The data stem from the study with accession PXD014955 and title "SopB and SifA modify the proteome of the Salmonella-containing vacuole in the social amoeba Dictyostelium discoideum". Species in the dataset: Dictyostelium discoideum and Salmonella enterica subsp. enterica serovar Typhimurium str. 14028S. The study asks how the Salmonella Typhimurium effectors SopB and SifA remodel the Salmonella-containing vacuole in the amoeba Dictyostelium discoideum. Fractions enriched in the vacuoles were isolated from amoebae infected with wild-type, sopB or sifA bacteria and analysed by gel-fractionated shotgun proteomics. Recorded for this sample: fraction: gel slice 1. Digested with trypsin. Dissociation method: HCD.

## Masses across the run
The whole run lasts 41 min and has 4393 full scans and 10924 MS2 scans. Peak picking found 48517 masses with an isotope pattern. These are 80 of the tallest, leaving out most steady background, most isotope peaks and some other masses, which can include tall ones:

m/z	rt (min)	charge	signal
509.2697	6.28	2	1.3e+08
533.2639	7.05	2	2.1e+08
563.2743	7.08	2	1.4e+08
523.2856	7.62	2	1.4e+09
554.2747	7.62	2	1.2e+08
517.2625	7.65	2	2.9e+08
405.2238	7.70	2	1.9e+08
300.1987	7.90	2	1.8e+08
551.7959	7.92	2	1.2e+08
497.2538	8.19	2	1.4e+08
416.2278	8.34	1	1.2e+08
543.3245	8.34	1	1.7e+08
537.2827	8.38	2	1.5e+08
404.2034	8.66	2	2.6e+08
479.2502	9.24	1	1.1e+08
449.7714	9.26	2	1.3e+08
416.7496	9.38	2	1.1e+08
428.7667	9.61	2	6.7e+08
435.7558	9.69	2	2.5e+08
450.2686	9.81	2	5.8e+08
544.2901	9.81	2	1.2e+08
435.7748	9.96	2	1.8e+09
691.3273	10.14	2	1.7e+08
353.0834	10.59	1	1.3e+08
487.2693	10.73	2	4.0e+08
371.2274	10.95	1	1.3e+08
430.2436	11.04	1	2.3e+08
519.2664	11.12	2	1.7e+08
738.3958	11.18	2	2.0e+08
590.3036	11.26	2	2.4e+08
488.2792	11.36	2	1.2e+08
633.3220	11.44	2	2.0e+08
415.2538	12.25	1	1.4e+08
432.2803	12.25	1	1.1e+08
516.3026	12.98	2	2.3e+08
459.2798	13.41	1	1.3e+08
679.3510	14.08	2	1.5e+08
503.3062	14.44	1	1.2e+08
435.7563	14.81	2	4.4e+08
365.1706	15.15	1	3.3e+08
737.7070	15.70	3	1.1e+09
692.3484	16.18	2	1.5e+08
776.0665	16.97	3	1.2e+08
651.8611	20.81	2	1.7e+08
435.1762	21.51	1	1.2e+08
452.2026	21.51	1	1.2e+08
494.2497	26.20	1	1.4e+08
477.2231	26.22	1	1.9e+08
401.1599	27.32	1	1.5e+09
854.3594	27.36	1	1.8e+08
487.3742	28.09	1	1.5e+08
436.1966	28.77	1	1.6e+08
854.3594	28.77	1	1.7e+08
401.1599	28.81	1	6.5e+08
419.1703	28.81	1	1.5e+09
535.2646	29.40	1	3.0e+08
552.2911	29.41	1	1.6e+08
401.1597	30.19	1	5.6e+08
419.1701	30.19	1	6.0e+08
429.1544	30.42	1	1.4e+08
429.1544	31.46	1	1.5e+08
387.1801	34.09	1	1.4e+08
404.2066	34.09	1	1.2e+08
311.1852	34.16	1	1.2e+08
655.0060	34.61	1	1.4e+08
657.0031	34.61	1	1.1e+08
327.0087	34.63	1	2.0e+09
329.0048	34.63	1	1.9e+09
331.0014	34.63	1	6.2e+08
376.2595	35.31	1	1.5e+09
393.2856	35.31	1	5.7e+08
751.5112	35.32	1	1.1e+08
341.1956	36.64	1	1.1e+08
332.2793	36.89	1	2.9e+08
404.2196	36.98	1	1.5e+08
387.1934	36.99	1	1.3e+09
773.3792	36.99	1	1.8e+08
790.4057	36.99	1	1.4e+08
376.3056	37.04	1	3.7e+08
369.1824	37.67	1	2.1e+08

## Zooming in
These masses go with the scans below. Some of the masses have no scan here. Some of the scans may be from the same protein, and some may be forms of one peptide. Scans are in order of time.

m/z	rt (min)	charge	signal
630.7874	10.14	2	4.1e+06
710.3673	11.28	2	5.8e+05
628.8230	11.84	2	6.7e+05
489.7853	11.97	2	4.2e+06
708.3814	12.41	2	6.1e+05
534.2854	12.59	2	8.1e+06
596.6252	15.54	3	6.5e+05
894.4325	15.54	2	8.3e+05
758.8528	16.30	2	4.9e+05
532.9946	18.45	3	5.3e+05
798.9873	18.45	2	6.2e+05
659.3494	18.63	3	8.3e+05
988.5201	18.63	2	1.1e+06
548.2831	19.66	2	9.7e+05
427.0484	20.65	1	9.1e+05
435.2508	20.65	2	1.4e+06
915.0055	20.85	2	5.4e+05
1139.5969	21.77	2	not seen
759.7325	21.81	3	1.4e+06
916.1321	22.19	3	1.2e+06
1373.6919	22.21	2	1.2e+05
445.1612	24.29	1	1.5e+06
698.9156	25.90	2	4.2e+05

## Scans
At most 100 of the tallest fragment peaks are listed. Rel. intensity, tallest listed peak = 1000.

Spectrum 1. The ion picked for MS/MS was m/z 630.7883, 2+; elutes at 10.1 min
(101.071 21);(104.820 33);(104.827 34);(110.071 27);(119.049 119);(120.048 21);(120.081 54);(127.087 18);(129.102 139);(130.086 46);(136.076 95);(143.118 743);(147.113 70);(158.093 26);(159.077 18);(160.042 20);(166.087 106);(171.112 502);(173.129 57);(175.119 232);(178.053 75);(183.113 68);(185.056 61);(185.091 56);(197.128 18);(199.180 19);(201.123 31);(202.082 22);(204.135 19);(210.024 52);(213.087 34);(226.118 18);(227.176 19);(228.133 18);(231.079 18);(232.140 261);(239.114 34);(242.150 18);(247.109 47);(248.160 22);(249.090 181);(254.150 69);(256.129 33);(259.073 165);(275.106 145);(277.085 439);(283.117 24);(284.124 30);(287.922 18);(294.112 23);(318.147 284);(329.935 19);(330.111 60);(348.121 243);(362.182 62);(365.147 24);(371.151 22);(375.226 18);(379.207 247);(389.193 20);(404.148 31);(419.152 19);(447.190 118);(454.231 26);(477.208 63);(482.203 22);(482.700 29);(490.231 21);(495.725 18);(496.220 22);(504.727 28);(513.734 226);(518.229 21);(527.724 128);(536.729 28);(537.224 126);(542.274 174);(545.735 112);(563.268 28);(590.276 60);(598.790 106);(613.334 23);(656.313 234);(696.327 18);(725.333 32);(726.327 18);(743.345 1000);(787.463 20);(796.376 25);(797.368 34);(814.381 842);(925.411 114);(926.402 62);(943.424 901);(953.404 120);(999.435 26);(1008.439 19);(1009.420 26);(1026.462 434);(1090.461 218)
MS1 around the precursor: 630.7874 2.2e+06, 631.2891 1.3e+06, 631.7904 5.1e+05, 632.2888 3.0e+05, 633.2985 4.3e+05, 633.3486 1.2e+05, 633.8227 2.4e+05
Proposed peptide: AVM[Oxidation]EASNYFGR (secure, 99%)
Marked peaks: {"y_1": 175.119, "y_2": 232.140, "y_3": 379.207, "y_4": 542.274, "y_5": 656.313, "y_6": 743.345, "y_7": 814.381, "y_8": 943.424, "y_9": 1090.461, "y_9^2": 545.735, "b_2": 171.112, "b_3": 318.147, "b_4": 447.190, "b_5": 518.229, "y_1-17": 158.093, "y_3-17": 362.182, "y_6-18": 725.333, "y_7-18": 796.376, "y_8-18": 925.411, "y_8-17": 926.402, "y_9-64": 1026.462, "y_9-64^2": 513.734, "y_9-18^2": 536.729, "y_9-17^2": 537.224, "b_3-64": 254.150, "b_5-64": 454.231, "a_2": 143.118, "a_5": 490.231, "parent-64^2": 598.790, "internal AS": 159.077, "internal SN": 202.082, "internal VM[Oxidation]": 247.109, "internal M[Oxidation]E-28": 249.090, "internal M[Oxidation]E-18": 259.073, "internal M[Oxidation]E": 277.085, "internal M[Oxidation]EA-18": 330.111, "internal M[Oxidation]EA": 348.121, "internal SNY": 365.147, "internal NYFG": 482.203, "immonium F": 120.081, "immonium Y": 136.076}

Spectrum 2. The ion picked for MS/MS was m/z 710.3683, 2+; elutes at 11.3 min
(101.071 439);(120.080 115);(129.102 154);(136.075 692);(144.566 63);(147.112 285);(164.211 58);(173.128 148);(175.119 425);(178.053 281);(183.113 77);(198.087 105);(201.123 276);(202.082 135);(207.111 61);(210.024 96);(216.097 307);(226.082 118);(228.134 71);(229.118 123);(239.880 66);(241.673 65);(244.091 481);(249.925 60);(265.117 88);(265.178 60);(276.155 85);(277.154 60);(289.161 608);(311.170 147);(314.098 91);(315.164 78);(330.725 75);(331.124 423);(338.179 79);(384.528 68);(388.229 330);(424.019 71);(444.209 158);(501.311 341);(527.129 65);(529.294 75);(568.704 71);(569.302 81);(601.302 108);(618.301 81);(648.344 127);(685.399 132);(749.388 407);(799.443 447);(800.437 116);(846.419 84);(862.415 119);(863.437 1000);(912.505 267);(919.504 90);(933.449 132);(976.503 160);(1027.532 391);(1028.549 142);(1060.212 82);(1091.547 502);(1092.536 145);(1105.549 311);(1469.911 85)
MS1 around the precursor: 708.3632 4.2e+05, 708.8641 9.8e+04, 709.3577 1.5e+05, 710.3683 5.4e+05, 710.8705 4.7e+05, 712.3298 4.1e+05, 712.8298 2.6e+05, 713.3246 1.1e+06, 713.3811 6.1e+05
Proposed peptide: LSQDLNTM[Oxidation]LVNR (secure, 99%)
Marked peaks: {"y_1": 175.119, "y_2": 289.161, "y_3": 388.229, "y_4": 501.311, "y_5": 648.344, "y_6": 749.388, "y_7": 863.437, "y_9": 1091.547, "b_2": 201.123, "b_4": 444.209, "y_6-64": 685.399, "y_7-64": 799.443, "y_7-17": 846.419, "y_10-18^2": 601.302, "b_2-18": 183.113, "b_3-18": 311.170, "a_2": 173.128, "internal SQD": 331.124, "immonium Q": 101.071}

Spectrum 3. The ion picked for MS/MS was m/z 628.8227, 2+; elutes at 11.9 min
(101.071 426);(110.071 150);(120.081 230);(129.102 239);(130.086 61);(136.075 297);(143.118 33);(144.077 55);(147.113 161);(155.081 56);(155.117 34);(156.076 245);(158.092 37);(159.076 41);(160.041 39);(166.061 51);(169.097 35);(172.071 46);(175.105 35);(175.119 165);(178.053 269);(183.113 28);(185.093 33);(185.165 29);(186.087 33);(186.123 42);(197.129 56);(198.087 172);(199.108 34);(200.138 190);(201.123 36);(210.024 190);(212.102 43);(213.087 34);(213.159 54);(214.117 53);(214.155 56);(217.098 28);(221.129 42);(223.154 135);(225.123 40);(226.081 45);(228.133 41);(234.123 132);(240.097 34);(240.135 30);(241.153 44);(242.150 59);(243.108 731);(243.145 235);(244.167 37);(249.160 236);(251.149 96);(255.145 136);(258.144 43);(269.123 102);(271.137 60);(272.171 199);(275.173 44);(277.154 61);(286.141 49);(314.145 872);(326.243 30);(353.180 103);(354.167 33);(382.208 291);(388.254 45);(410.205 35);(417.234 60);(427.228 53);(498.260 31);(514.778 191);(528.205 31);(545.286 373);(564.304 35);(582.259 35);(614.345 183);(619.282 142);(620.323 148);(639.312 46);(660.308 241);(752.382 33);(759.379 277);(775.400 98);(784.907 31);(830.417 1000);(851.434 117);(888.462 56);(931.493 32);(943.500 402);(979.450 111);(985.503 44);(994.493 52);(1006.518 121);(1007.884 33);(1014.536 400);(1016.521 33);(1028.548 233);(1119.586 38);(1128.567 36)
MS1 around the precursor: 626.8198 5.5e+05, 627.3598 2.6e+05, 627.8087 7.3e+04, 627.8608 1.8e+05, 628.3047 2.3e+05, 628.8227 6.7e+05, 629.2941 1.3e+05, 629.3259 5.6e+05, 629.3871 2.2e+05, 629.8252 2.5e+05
Proposed peptide: [Carbamidomethyl]-ANAIAVDC[Carbamidomethyl]IPR (probable, 85%)
Marked peaks: {"y_1": 175.119, "y_2": 272.171, "y_4": 545.286, "y_5": 660.308, "y_6": 759.379, "y_7": 830.417, "y_8": 943.500, "y_9": 1014.536, "y_10": 1128.567, "b_2": 243.108, "b_3": 314.145, "b_4": 427.228, "b_5": 498.260, "y_1-17": 158.092, "y_2-17": 255.145, "b_2-17": 226.081, "b_4-17": 410.205, "a_1": 101.071, "internal NA": 186.087, "internal AVD": 286.141}

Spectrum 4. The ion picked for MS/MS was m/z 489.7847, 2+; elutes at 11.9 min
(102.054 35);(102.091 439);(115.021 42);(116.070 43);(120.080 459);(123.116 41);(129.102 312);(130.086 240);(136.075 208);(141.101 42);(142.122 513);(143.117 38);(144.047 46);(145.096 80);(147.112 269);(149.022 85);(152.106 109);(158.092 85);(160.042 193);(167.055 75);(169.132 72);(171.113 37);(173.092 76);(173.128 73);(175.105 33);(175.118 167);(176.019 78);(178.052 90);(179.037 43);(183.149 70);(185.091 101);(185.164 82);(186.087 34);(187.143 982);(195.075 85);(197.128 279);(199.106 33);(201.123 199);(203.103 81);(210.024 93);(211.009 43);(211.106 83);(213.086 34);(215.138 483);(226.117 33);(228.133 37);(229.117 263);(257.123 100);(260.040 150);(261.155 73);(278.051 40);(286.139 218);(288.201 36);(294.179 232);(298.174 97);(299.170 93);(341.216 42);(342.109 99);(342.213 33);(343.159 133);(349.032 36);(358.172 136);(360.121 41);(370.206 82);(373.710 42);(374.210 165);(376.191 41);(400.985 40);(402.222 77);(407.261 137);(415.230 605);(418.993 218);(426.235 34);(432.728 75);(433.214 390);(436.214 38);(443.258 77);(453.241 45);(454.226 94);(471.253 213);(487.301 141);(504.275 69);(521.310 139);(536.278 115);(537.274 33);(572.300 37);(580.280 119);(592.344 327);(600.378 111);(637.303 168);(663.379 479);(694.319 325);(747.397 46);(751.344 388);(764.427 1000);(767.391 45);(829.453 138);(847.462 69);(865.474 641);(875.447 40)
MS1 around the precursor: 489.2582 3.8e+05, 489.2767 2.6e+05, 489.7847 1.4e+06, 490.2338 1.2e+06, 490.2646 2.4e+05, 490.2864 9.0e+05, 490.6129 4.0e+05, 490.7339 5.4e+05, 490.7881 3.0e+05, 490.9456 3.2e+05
Proposed peptide: ITTAANLFK (secure, 99%)
Marked peaks: {"y_1": 147.112, "y_2": 294.179, "y_3": 407.261, "y_4": 521.310, "y_4^2": 261.155, "y_5": 592.344, "y_6": 663.379, "y_7": 764.427, "y_8": 865.474, "b_2": 215.138, "b_6": 572.300, "y_1-18": 129.102, "y_1-17": 130.086, "y_4-17": 504.275, "y_7-17": 747.397, "y_7-18^2": 373.710, "y_8-18": 847.462, "b_2-18": 197.128, "b_3-18": 298.174, "a_2": 187.143, "internal TA-28": 145.096, "internal AN-28": 158.092, "internal TA": 173.092, "internal TT-28": 175.105, "internal TT-18": 185.091, "internal AN": 186.087, "internal TT": 203.103, "internal NL": 228.133, "internal AAN": 257.123, "internal ANL": 299.170, "internal TAAN": 358.172, "internal AANL": 370.206, "immonium F": 120.080}

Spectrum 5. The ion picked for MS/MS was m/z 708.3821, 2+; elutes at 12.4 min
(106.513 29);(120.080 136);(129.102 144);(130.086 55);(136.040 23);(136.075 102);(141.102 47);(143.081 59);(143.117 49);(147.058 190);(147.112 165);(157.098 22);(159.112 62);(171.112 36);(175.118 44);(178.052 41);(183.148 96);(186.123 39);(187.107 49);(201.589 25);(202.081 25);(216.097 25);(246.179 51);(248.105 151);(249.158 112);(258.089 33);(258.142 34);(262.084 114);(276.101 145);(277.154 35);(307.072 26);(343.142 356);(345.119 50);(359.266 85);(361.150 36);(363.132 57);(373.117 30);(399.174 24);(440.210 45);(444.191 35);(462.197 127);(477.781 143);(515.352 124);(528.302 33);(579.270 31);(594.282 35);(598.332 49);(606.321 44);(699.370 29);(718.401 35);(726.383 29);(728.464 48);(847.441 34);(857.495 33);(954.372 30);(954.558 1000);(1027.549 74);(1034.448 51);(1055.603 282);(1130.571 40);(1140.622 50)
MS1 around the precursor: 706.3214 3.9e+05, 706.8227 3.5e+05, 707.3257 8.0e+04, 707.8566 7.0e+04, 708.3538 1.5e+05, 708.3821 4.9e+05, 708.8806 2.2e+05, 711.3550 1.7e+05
Proposed peptide: [Carbamyl]-VSMTPENVGVLVK (uncertain, 55%)
Marked peaks: {"y_1": 147.112, "y_2": 246.179, "y_3": 359.266, "y_5": 515.352, "y_7": 728.464, "y_8": 857.495, "y_9": 954.558, "y_9^2": 477.781, "y_10": 1055.603, "y_10^2": 528.302, "b_1": 143.081, "b_3": 361.150, "b_4": 462.197, "y_1-18": 129.102, "y_1-17": 130.086, "b_3-18": 343.142, "b_4-18": 444.191, "parent-18^2": 699.370, "internal VG": 157.098, "internal PENV": 440.210}

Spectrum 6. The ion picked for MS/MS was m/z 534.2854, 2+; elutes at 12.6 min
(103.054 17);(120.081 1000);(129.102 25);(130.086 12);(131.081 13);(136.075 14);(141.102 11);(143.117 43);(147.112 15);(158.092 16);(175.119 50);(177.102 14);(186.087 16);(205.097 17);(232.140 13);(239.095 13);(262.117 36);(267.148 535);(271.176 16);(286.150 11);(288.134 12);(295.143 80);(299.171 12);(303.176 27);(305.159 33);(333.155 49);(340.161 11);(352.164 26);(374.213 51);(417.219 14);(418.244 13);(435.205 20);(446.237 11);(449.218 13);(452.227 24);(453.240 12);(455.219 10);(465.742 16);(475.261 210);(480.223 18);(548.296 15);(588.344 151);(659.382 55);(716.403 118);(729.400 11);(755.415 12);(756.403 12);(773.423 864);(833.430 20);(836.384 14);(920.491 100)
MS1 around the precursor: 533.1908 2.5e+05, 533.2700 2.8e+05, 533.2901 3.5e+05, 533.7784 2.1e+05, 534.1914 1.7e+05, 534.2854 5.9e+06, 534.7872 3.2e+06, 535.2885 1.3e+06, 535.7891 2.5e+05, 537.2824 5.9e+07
Proposed peptide: FFGGAITAAGR (secure, 99%)
Marked peaks: {"y_1": 175.119, "y_2": 232.140, "y_3": 303.176, "y_4": 374.213, "y_5": 475.261, "y_6": 588.344, "y_7": 659.382, "y_8": 716.403, "y_9": 773.423, "y_10": 920.491, "b_2": 295.143, "b_3": 352.164, "b_5": 480.223, "y_1-17": 158.092, "y_3-17": 286.150, "y_9-18": 755.415, "y_9-17": 756.403, "a_2": 267.148, "a_5": 452.227, "internal FG-28": 177.102, "internal GGA": 186.087, "internal FG": 205.097, "internal FGG": 262.117, "internal GGAI": 299.171, "internal FGGA": 333.155, "immonium F": 120.081}

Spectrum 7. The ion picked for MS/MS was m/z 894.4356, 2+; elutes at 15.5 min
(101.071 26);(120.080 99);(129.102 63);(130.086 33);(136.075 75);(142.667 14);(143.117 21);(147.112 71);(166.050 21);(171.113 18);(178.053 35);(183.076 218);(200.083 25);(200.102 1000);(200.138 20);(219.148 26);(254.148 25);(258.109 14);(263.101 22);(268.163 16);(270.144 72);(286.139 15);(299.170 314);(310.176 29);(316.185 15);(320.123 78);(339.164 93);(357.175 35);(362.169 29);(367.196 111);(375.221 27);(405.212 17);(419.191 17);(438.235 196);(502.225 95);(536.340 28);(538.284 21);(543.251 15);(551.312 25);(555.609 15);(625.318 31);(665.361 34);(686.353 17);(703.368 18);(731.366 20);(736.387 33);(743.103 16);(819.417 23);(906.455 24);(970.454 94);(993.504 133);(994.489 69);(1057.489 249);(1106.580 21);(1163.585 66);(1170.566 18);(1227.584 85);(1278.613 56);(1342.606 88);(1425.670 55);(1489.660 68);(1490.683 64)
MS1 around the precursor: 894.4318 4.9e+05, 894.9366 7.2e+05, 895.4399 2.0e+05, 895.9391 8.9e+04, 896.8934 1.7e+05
Proposed peptide: AQVFDGLSSM[Oxidation]ANIAGYK (secure, 99%)
Marked peaks: {"y_1": 147.112, "y_2": 310.176, "y_3": 367.196, "y_4": 438.235, "y_5": 551.312, "y_6": 665.361, "y_7": 736.387, "y_9": 970.454, "y_10": 1057.489, "y_11": 1170.566, "y_12": 1227.584, "y_13": 1342.606, "y_14": 1489.660, "b_2": 200.102, "b_3": 299.170, "b_7": 731.366, "y_1-18": 129.102, "y_1-17": 130.086, "y_9-64": 906.455, "y_11-64": 1106.580, "b_2-17": 183.076, "b_5-18": 543.251, "a_7": 703.368, "internal GL-28": 143.117, "internal GL": 171.113, "internal FD": 263.101, "internal DGL": 286.139, "internal FDG": 320.123, "internal VFD": 362.169, "internal IAGY": 405.212, "internal VFDG": 419.191, "immonium Q": 101.071, "immonium F": 120.080, "immonium Y": 136.075}

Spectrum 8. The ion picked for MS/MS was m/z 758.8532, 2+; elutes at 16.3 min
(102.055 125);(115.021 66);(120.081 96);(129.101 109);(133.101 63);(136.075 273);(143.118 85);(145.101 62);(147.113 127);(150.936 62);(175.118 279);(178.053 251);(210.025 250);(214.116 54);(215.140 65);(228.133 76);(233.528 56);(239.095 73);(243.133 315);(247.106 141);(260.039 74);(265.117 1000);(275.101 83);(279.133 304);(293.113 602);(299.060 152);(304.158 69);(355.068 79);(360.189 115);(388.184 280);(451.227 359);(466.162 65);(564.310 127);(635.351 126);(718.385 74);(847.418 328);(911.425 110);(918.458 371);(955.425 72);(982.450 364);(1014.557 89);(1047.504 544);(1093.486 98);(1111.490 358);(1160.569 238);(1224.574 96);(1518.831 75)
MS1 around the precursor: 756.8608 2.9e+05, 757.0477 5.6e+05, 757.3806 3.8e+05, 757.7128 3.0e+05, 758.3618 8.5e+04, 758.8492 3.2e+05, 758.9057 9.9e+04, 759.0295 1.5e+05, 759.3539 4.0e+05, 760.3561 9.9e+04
Proposed peptide: EYIEAEM[Oxidation]ALFER (secure, 99%)
Marked peaks: {"y_1": 175.118, "y_2": 304.158, "y_3": 451.227, "y_4": 564.310, "y_5": 635.351, "y_7": 911.425, "y_8": 982.450, "y_9": 1111.490, "y_10": 1224.574, "b_2": 293.113, "y_6-64": 718.385, "y_8-64": 918.458, "y_9-64": 1047.504, "y_9-18": 1093.486, "b_2-18": 275.101, "b_3-18": 388.184, "a_1": 102.055, "a_2": 265.117, "internal IE-28": 215.140, "internal IE": 243.133, "immonium F": 120.081, "immonium Y": 136.075}

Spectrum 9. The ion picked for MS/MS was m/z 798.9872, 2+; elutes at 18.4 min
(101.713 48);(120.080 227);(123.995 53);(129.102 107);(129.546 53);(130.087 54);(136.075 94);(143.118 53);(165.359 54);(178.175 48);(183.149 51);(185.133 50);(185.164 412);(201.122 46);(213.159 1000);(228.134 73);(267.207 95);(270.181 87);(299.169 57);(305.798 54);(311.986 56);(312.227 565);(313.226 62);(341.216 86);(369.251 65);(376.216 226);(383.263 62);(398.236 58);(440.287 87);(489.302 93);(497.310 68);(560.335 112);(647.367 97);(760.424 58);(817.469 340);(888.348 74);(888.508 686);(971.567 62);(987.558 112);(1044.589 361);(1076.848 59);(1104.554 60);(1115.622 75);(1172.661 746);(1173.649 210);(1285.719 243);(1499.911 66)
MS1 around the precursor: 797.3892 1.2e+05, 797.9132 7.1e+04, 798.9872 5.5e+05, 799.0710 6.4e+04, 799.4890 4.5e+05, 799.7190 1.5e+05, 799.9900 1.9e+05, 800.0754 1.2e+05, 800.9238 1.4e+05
Proposed peptide: VLVIGAGVAGLSAIGTAK (secure, 99%)
Marked peaks: {"y_4": 376.216, "y_5": 489.302, "y_6": 560.335, "y_7": 647.367, "y_9": 817.469, "y_10": 888.508, "y_11": 987.558, "y_12": 1044.589, "y_13": 1115.622, "y_14": 1172.661, "y_15": 1285.719, "b_2": 213.159, "b_3": 312.227, "y_1-18": 129.102, "y_1-17": 130.087, "y_2-17": 201.122, "a_2": 185.164, "internal AGV": 228.134, "internal VIG": 270.181, "internal IGAG": 299.169, "internal VIGA": 341.216, "internal LVIG": 383.263}

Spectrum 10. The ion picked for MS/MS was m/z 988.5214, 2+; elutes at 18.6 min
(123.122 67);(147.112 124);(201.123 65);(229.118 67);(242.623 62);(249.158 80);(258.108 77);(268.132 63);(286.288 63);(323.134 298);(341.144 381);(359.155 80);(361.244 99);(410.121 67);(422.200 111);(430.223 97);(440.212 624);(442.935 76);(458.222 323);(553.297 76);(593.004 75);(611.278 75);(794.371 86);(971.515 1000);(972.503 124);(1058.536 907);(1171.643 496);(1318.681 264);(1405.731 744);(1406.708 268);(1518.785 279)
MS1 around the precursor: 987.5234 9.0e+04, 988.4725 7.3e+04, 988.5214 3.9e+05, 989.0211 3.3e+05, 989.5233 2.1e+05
Proposed peptide: EGATVISFLSPAQNAETLK (secure, 99%)
Marked peaks: {"y_1": 147.112, "y_3": 361.244, "y_9": 971.515, "y_10": 1058.536, "y_11": 1171.643, "y_12": 1318.681, "y_13": 1405.731, "b_3": 258.108, "b_4": 359.155, "b_5": 458.222, "b_4-18": 341.144, "b_5-18": 440.212, "b_6-18": 553.297, "internal TV": 201.123, "internal PAQNAE": 611.278}

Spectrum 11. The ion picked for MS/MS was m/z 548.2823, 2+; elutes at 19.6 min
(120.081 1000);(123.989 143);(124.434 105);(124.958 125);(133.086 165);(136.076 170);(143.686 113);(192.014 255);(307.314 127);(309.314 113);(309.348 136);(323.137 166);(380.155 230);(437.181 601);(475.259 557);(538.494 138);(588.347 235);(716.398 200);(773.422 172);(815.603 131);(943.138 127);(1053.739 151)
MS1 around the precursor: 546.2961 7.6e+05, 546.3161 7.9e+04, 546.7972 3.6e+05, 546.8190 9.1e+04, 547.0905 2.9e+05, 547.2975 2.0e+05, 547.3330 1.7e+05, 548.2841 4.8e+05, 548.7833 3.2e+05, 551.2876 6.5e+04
Relative to scan 6, the neutral mass is about 27.99 Da heavier. The peaks in common include that scan's y_5, y_6, y_8 and y_9. Moved by the same mass: scan 6's b_2 to 323.137, b_3 to 380.155.
Proposed peptide: [Formyl]-FFGGAITAAGR (probable, 90%)
Marked peaks: {"y_5": 475.259, "y_6": 588.347, "y_8": 716.398, "y_9": 773.422, "b_2": 323.137, "b_3": 380.155, "b_4": 437.181, "immonium F": 120.081}

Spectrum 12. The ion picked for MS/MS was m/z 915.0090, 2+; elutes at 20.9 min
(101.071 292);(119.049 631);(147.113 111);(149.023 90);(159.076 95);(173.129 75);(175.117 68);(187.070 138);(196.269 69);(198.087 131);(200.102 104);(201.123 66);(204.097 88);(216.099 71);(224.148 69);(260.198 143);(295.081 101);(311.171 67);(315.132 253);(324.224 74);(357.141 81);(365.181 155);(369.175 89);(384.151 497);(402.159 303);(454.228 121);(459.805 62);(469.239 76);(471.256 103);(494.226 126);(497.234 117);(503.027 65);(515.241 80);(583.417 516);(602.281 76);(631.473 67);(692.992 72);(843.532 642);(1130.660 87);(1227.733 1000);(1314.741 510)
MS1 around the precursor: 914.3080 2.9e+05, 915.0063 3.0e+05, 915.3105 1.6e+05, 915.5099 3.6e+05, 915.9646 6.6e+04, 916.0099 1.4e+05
Proposed peptide: DAQSLSPSSLPYPLILK (secure, 99%)
Marked peaks: {"y_1": 147.113, "y_2": 260.198, "y_5": 583.417, "y_7": 843.532, "y_10": 1130.660, "y_11": 1227.733, "y_12": 1314.741, "b_2": 187.070, "b_3": 315.132, "b_4": 402.159, "b_5": 515.241, "b_6": 602.281, "b_4-18": 384.151, "b_5-18": 497.234, "a_2": 159.076, "internal SL-28": 173.129, "internal QS-18": 198.087, "internal AQ": 200.102, "internal SL": 201.123, "internal QS": 216.099, "internal LPYP": 471.256, "immonium Q": 101.071}

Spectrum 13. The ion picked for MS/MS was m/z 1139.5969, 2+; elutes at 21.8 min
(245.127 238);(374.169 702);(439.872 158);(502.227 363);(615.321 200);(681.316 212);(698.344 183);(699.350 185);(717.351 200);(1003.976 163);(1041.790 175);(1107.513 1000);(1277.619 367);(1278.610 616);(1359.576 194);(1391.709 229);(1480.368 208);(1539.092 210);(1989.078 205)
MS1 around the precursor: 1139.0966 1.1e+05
Proposed peptide: GIPFEQLTIGIPTEVYQNEK picked at isotope +2 (uncertain, 60%)
Marked peaks: {"y_5": 681.316, "y_9": 1107.513, "y_11": 1277.619, "internal PFE": 374.169, "internal PFEQ": 502.227}

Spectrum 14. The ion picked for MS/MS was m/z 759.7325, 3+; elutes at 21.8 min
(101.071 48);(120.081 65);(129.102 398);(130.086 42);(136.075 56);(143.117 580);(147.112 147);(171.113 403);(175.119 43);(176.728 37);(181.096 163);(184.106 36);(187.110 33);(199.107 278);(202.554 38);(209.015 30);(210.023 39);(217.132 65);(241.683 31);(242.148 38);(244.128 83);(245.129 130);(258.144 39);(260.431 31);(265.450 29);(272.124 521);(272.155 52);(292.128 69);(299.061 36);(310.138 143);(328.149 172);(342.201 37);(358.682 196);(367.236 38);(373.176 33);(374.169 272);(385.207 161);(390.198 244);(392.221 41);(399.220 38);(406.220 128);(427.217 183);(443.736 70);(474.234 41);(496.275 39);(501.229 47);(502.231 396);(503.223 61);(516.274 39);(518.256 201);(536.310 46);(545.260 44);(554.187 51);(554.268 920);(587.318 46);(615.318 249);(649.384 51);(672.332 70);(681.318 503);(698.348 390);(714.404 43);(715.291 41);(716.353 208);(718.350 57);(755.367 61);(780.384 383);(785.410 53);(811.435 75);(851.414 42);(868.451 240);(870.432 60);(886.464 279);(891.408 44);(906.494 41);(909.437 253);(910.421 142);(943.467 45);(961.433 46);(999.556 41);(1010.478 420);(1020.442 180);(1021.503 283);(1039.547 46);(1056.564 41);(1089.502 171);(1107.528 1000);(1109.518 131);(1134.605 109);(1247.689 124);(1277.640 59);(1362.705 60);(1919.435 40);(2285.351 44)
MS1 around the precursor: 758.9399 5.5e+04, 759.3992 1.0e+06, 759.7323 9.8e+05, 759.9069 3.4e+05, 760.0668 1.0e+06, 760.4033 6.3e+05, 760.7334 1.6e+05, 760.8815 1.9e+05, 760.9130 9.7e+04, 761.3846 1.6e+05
Proposed peptide: GIPFEQLTIGIPTEVYQNEK picked at isotope +1 (secure, 99%)
Marked peaks: {"y_1": 147.112, "y_3": 390.198, "y_4": 518.256, "y_5": 681.318, "y_6": 780.384, "y_7": 909.437, "y_8": 1010.478, "y_9": 1107.528, "y_9^2": 554.268, "y_11": 1277.640, "b_2": 171.113, "b_6": 672.332, "b_7": 785.410, "b_8": 886.464, "b_9": 999.556, "b_10": 1056.564, "y_1-18": 129.102, "y_1-17": 130.086, "y_2-18": 258.144, "y_3-17": 373.176, "y_4-17": 501.229, "y_7-18": 891.408, "y_9-18^2": 545.260, "b_8-18": 868.451, "b_10-17": 1039.547, "a_2": 143.117, "internal PT-18": 181.096, "internal PT": 199.107, "internal PF-28": 217.132, "internal QL": 242.148, "internal PF": 245.129, "internal YQ": 292.128, "internal PTE-18": 310.138, "internal PTE": 328.149, "internal PFE": 374.169, "internal PTEV": 427.217, "internal PFEQ": 502.231, "immonium Q": 101.071, "immonium F": 120.081, "immonium Y": 136.075}

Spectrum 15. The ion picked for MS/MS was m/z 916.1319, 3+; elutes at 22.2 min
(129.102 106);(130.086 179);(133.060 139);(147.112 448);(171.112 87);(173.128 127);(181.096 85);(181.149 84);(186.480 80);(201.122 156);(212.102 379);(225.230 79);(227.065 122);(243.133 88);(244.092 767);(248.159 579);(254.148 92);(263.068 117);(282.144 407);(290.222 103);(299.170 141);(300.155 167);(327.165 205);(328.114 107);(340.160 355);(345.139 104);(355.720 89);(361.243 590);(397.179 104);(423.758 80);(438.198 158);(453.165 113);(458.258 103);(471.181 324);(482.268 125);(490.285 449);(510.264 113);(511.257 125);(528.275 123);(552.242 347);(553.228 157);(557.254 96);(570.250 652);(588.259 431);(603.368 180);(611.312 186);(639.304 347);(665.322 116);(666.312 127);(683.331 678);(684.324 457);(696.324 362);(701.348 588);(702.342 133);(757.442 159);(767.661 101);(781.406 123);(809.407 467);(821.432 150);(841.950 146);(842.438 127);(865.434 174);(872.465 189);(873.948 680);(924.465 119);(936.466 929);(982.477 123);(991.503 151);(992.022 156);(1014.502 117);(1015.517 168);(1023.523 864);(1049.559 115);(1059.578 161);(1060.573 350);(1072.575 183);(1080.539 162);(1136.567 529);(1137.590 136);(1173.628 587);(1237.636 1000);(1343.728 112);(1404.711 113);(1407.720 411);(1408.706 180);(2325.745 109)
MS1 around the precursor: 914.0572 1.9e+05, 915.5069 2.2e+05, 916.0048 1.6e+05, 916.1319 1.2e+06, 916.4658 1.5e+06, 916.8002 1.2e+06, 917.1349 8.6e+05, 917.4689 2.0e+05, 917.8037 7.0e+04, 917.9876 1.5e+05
Proposed peptide: DQTGSVLPTTPNQGITSIDM[Oxidation]ALELTK (secure, 99%)
Marked peaks: {"y_1": 147.112, "y_2": 248.159, "y_3": 361.243, "y_4": 490.285, "y_5": 603.368, "y_7": 821.432, "y_8": 936.466, "y_9": 1049.559, "y_11": 1237.636, "y_13": 1407.720, "y_16^2": 873.948, "y_17^2": 924.465, "y_19^2": 1023.523, "b_2": 244.092, "b_3": 345.139, "b_6": 588.259, "b_7": 701.348, "y_1-18": 129.102, "y_1-17": 130.086, "y_7-64": 757.442, "y_8-64": 872.465, "y_11-64": 1173.628, "y_13-64": 1343.728, "y_16-64^2": 841.950, "y_16-17^2": 865.434, "b_2-17": 227.065, "b_3-17": 328.114, "b_5-18": 471.181, "b_6-18": 570.250, "b_7-18": 683.331, "b_7-17": 684.324, "b_10-18": 982.477, "internal GI": 171.112, "internal SI-28": 173.128, "internal SI": 201.122, "internal PN": 212.102, "internal LE": 243.133, "internal DM[Oxidation]": 263.068, "internal PTT-18": 282.144, "internal QGI": 299.170, "internal PTT": 300.155, "internal PNQ": 340.160, "internal PNQG": 397.179, "internal PNQGI": 510.264, "internal PNQGIT": 611.312, "internal PTTPNQ": 639.304}

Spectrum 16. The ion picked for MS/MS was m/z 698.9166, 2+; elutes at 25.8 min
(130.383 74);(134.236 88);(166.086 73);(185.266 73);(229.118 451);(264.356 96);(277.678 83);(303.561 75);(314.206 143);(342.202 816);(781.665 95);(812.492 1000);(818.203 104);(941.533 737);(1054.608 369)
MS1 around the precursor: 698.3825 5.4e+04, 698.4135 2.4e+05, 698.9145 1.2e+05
Proposed peptide: LIDLPVDVVERK picked at isotope +1 (uncertain, 55%)
Marked peaks: {"y_8": 941.533, "y_9": 1054.608, "b_3": 342.202, "a_3": 314.206, "internal ID": 229.118}

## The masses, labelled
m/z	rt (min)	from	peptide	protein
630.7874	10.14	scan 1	AVM[Oxidation]EASNYFGR	NAD(P) transhydrogenase, mitochondrial (Q55F30)
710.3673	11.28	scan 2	LSQDLNTM[Oxidation]LVNR	gacO
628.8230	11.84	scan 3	[Carbamidomethyl]-ANAIAVDC[Carbamidomethyl]IPR	NAD(P) transhydrogenase, mitochondrial (Q55F30)
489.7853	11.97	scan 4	ITTAANLFK	NAD(P) transhydrogenase, mitochondrial (Q55F30)
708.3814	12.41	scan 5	[Carbamyl]-VSMTPENVGVLVK (uncertain)	NAD(P) transhydrogenase, mitochondrial (Q55F30), if the peptide is right
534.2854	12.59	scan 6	FFGGAITAAGR	NAD(P) transhydrogenase, mitochondrial (Q55F30)
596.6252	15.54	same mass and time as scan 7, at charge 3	AQVFDGLSSM[Oxidation]ANIAGYK	NAD(P) transhydrogenase, mitochondrial (Q55F30)
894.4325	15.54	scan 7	AQVFDGLSSM[Oxidation]ANIAGYK	NAD(P) transhydrogenase, mitochondrial (Q55F30)
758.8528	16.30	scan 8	EYIEAEM[Oxidation]ALFER	NAD(P) transhydrogenase, mitochondrial (Q55F30)
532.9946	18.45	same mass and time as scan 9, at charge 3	VLVIGAGVAGLSAIGTAK	NAD(P) transhydrogenase, mitochondrial (Q55F30)
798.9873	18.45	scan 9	VLVIGAGVAGLSAIGTAK	NAD(P) transhydrogenase, mitochondrial (Q55F30)
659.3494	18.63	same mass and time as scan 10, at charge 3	EGATVISFLSPAQNAETLK	NAD(P) transhydrogenase, mitochondrial (Q55F30)
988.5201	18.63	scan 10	EGATVISFLSPAQNAETLK	NAD(P) transhydrogenase, mitochondrial (Q55F30)
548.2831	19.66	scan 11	[Formyl]-FFGGAITAAGR	NAD(P) transhydrogenase, mitochondrial (Q55F30)
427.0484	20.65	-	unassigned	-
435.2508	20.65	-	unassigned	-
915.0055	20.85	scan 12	DAQSLSPSSLPYPLILK	gacO
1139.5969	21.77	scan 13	GIPFEQLTIGIPTEVYQNEK picked at isotope +2 (uncertain)	NAD(P) transhydrogenase, mitochondrial (Q55F30), if the peptide is right
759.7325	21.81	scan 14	GIPFEQLTIGIPTEVYQNEK picked at isotope +1	NAD(P) transhydrogenase, mitochondrial (Q55F30)
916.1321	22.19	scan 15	DQTGSVLPTTPNQGITSIDM[Oxidation]ALELTK	NAD(P) transhydrogenase, mitochondrial (Q55F30)
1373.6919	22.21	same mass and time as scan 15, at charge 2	DQTGSVLPTTPNQGITSIDM[Oxidation]ALELTK	NAD(P) transhydrogenase, mitochondrial (Q55F30)
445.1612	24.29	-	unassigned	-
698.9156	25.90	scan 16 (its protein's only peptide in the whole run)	LIDLPVDVVERK picked at isotope +1 (uncertain)	psmD11, if the peptide is right (rests on one peptide)

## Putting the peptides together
- Scans 1, 3, 4, 6, 7, 8, 9, 10, 11, 14 and 15: 10 peptides of NAD(P) transhydrogenase, mitochondrial (DDB_G0269046, Q55F30). These scans cover residues 97-122, 126-145, 188-196, 223-241, 248-258, 262-300, 306-323 and 371-382 of its 1163 residues. Scans 5 and 13 may belong here too.
- Scans 2 and 12: 2 peptides of Rho GTPase-activating protein gacO (gacO, Q55GP8). These scans cover residues 367-378 and 508-524 of its 684 residues.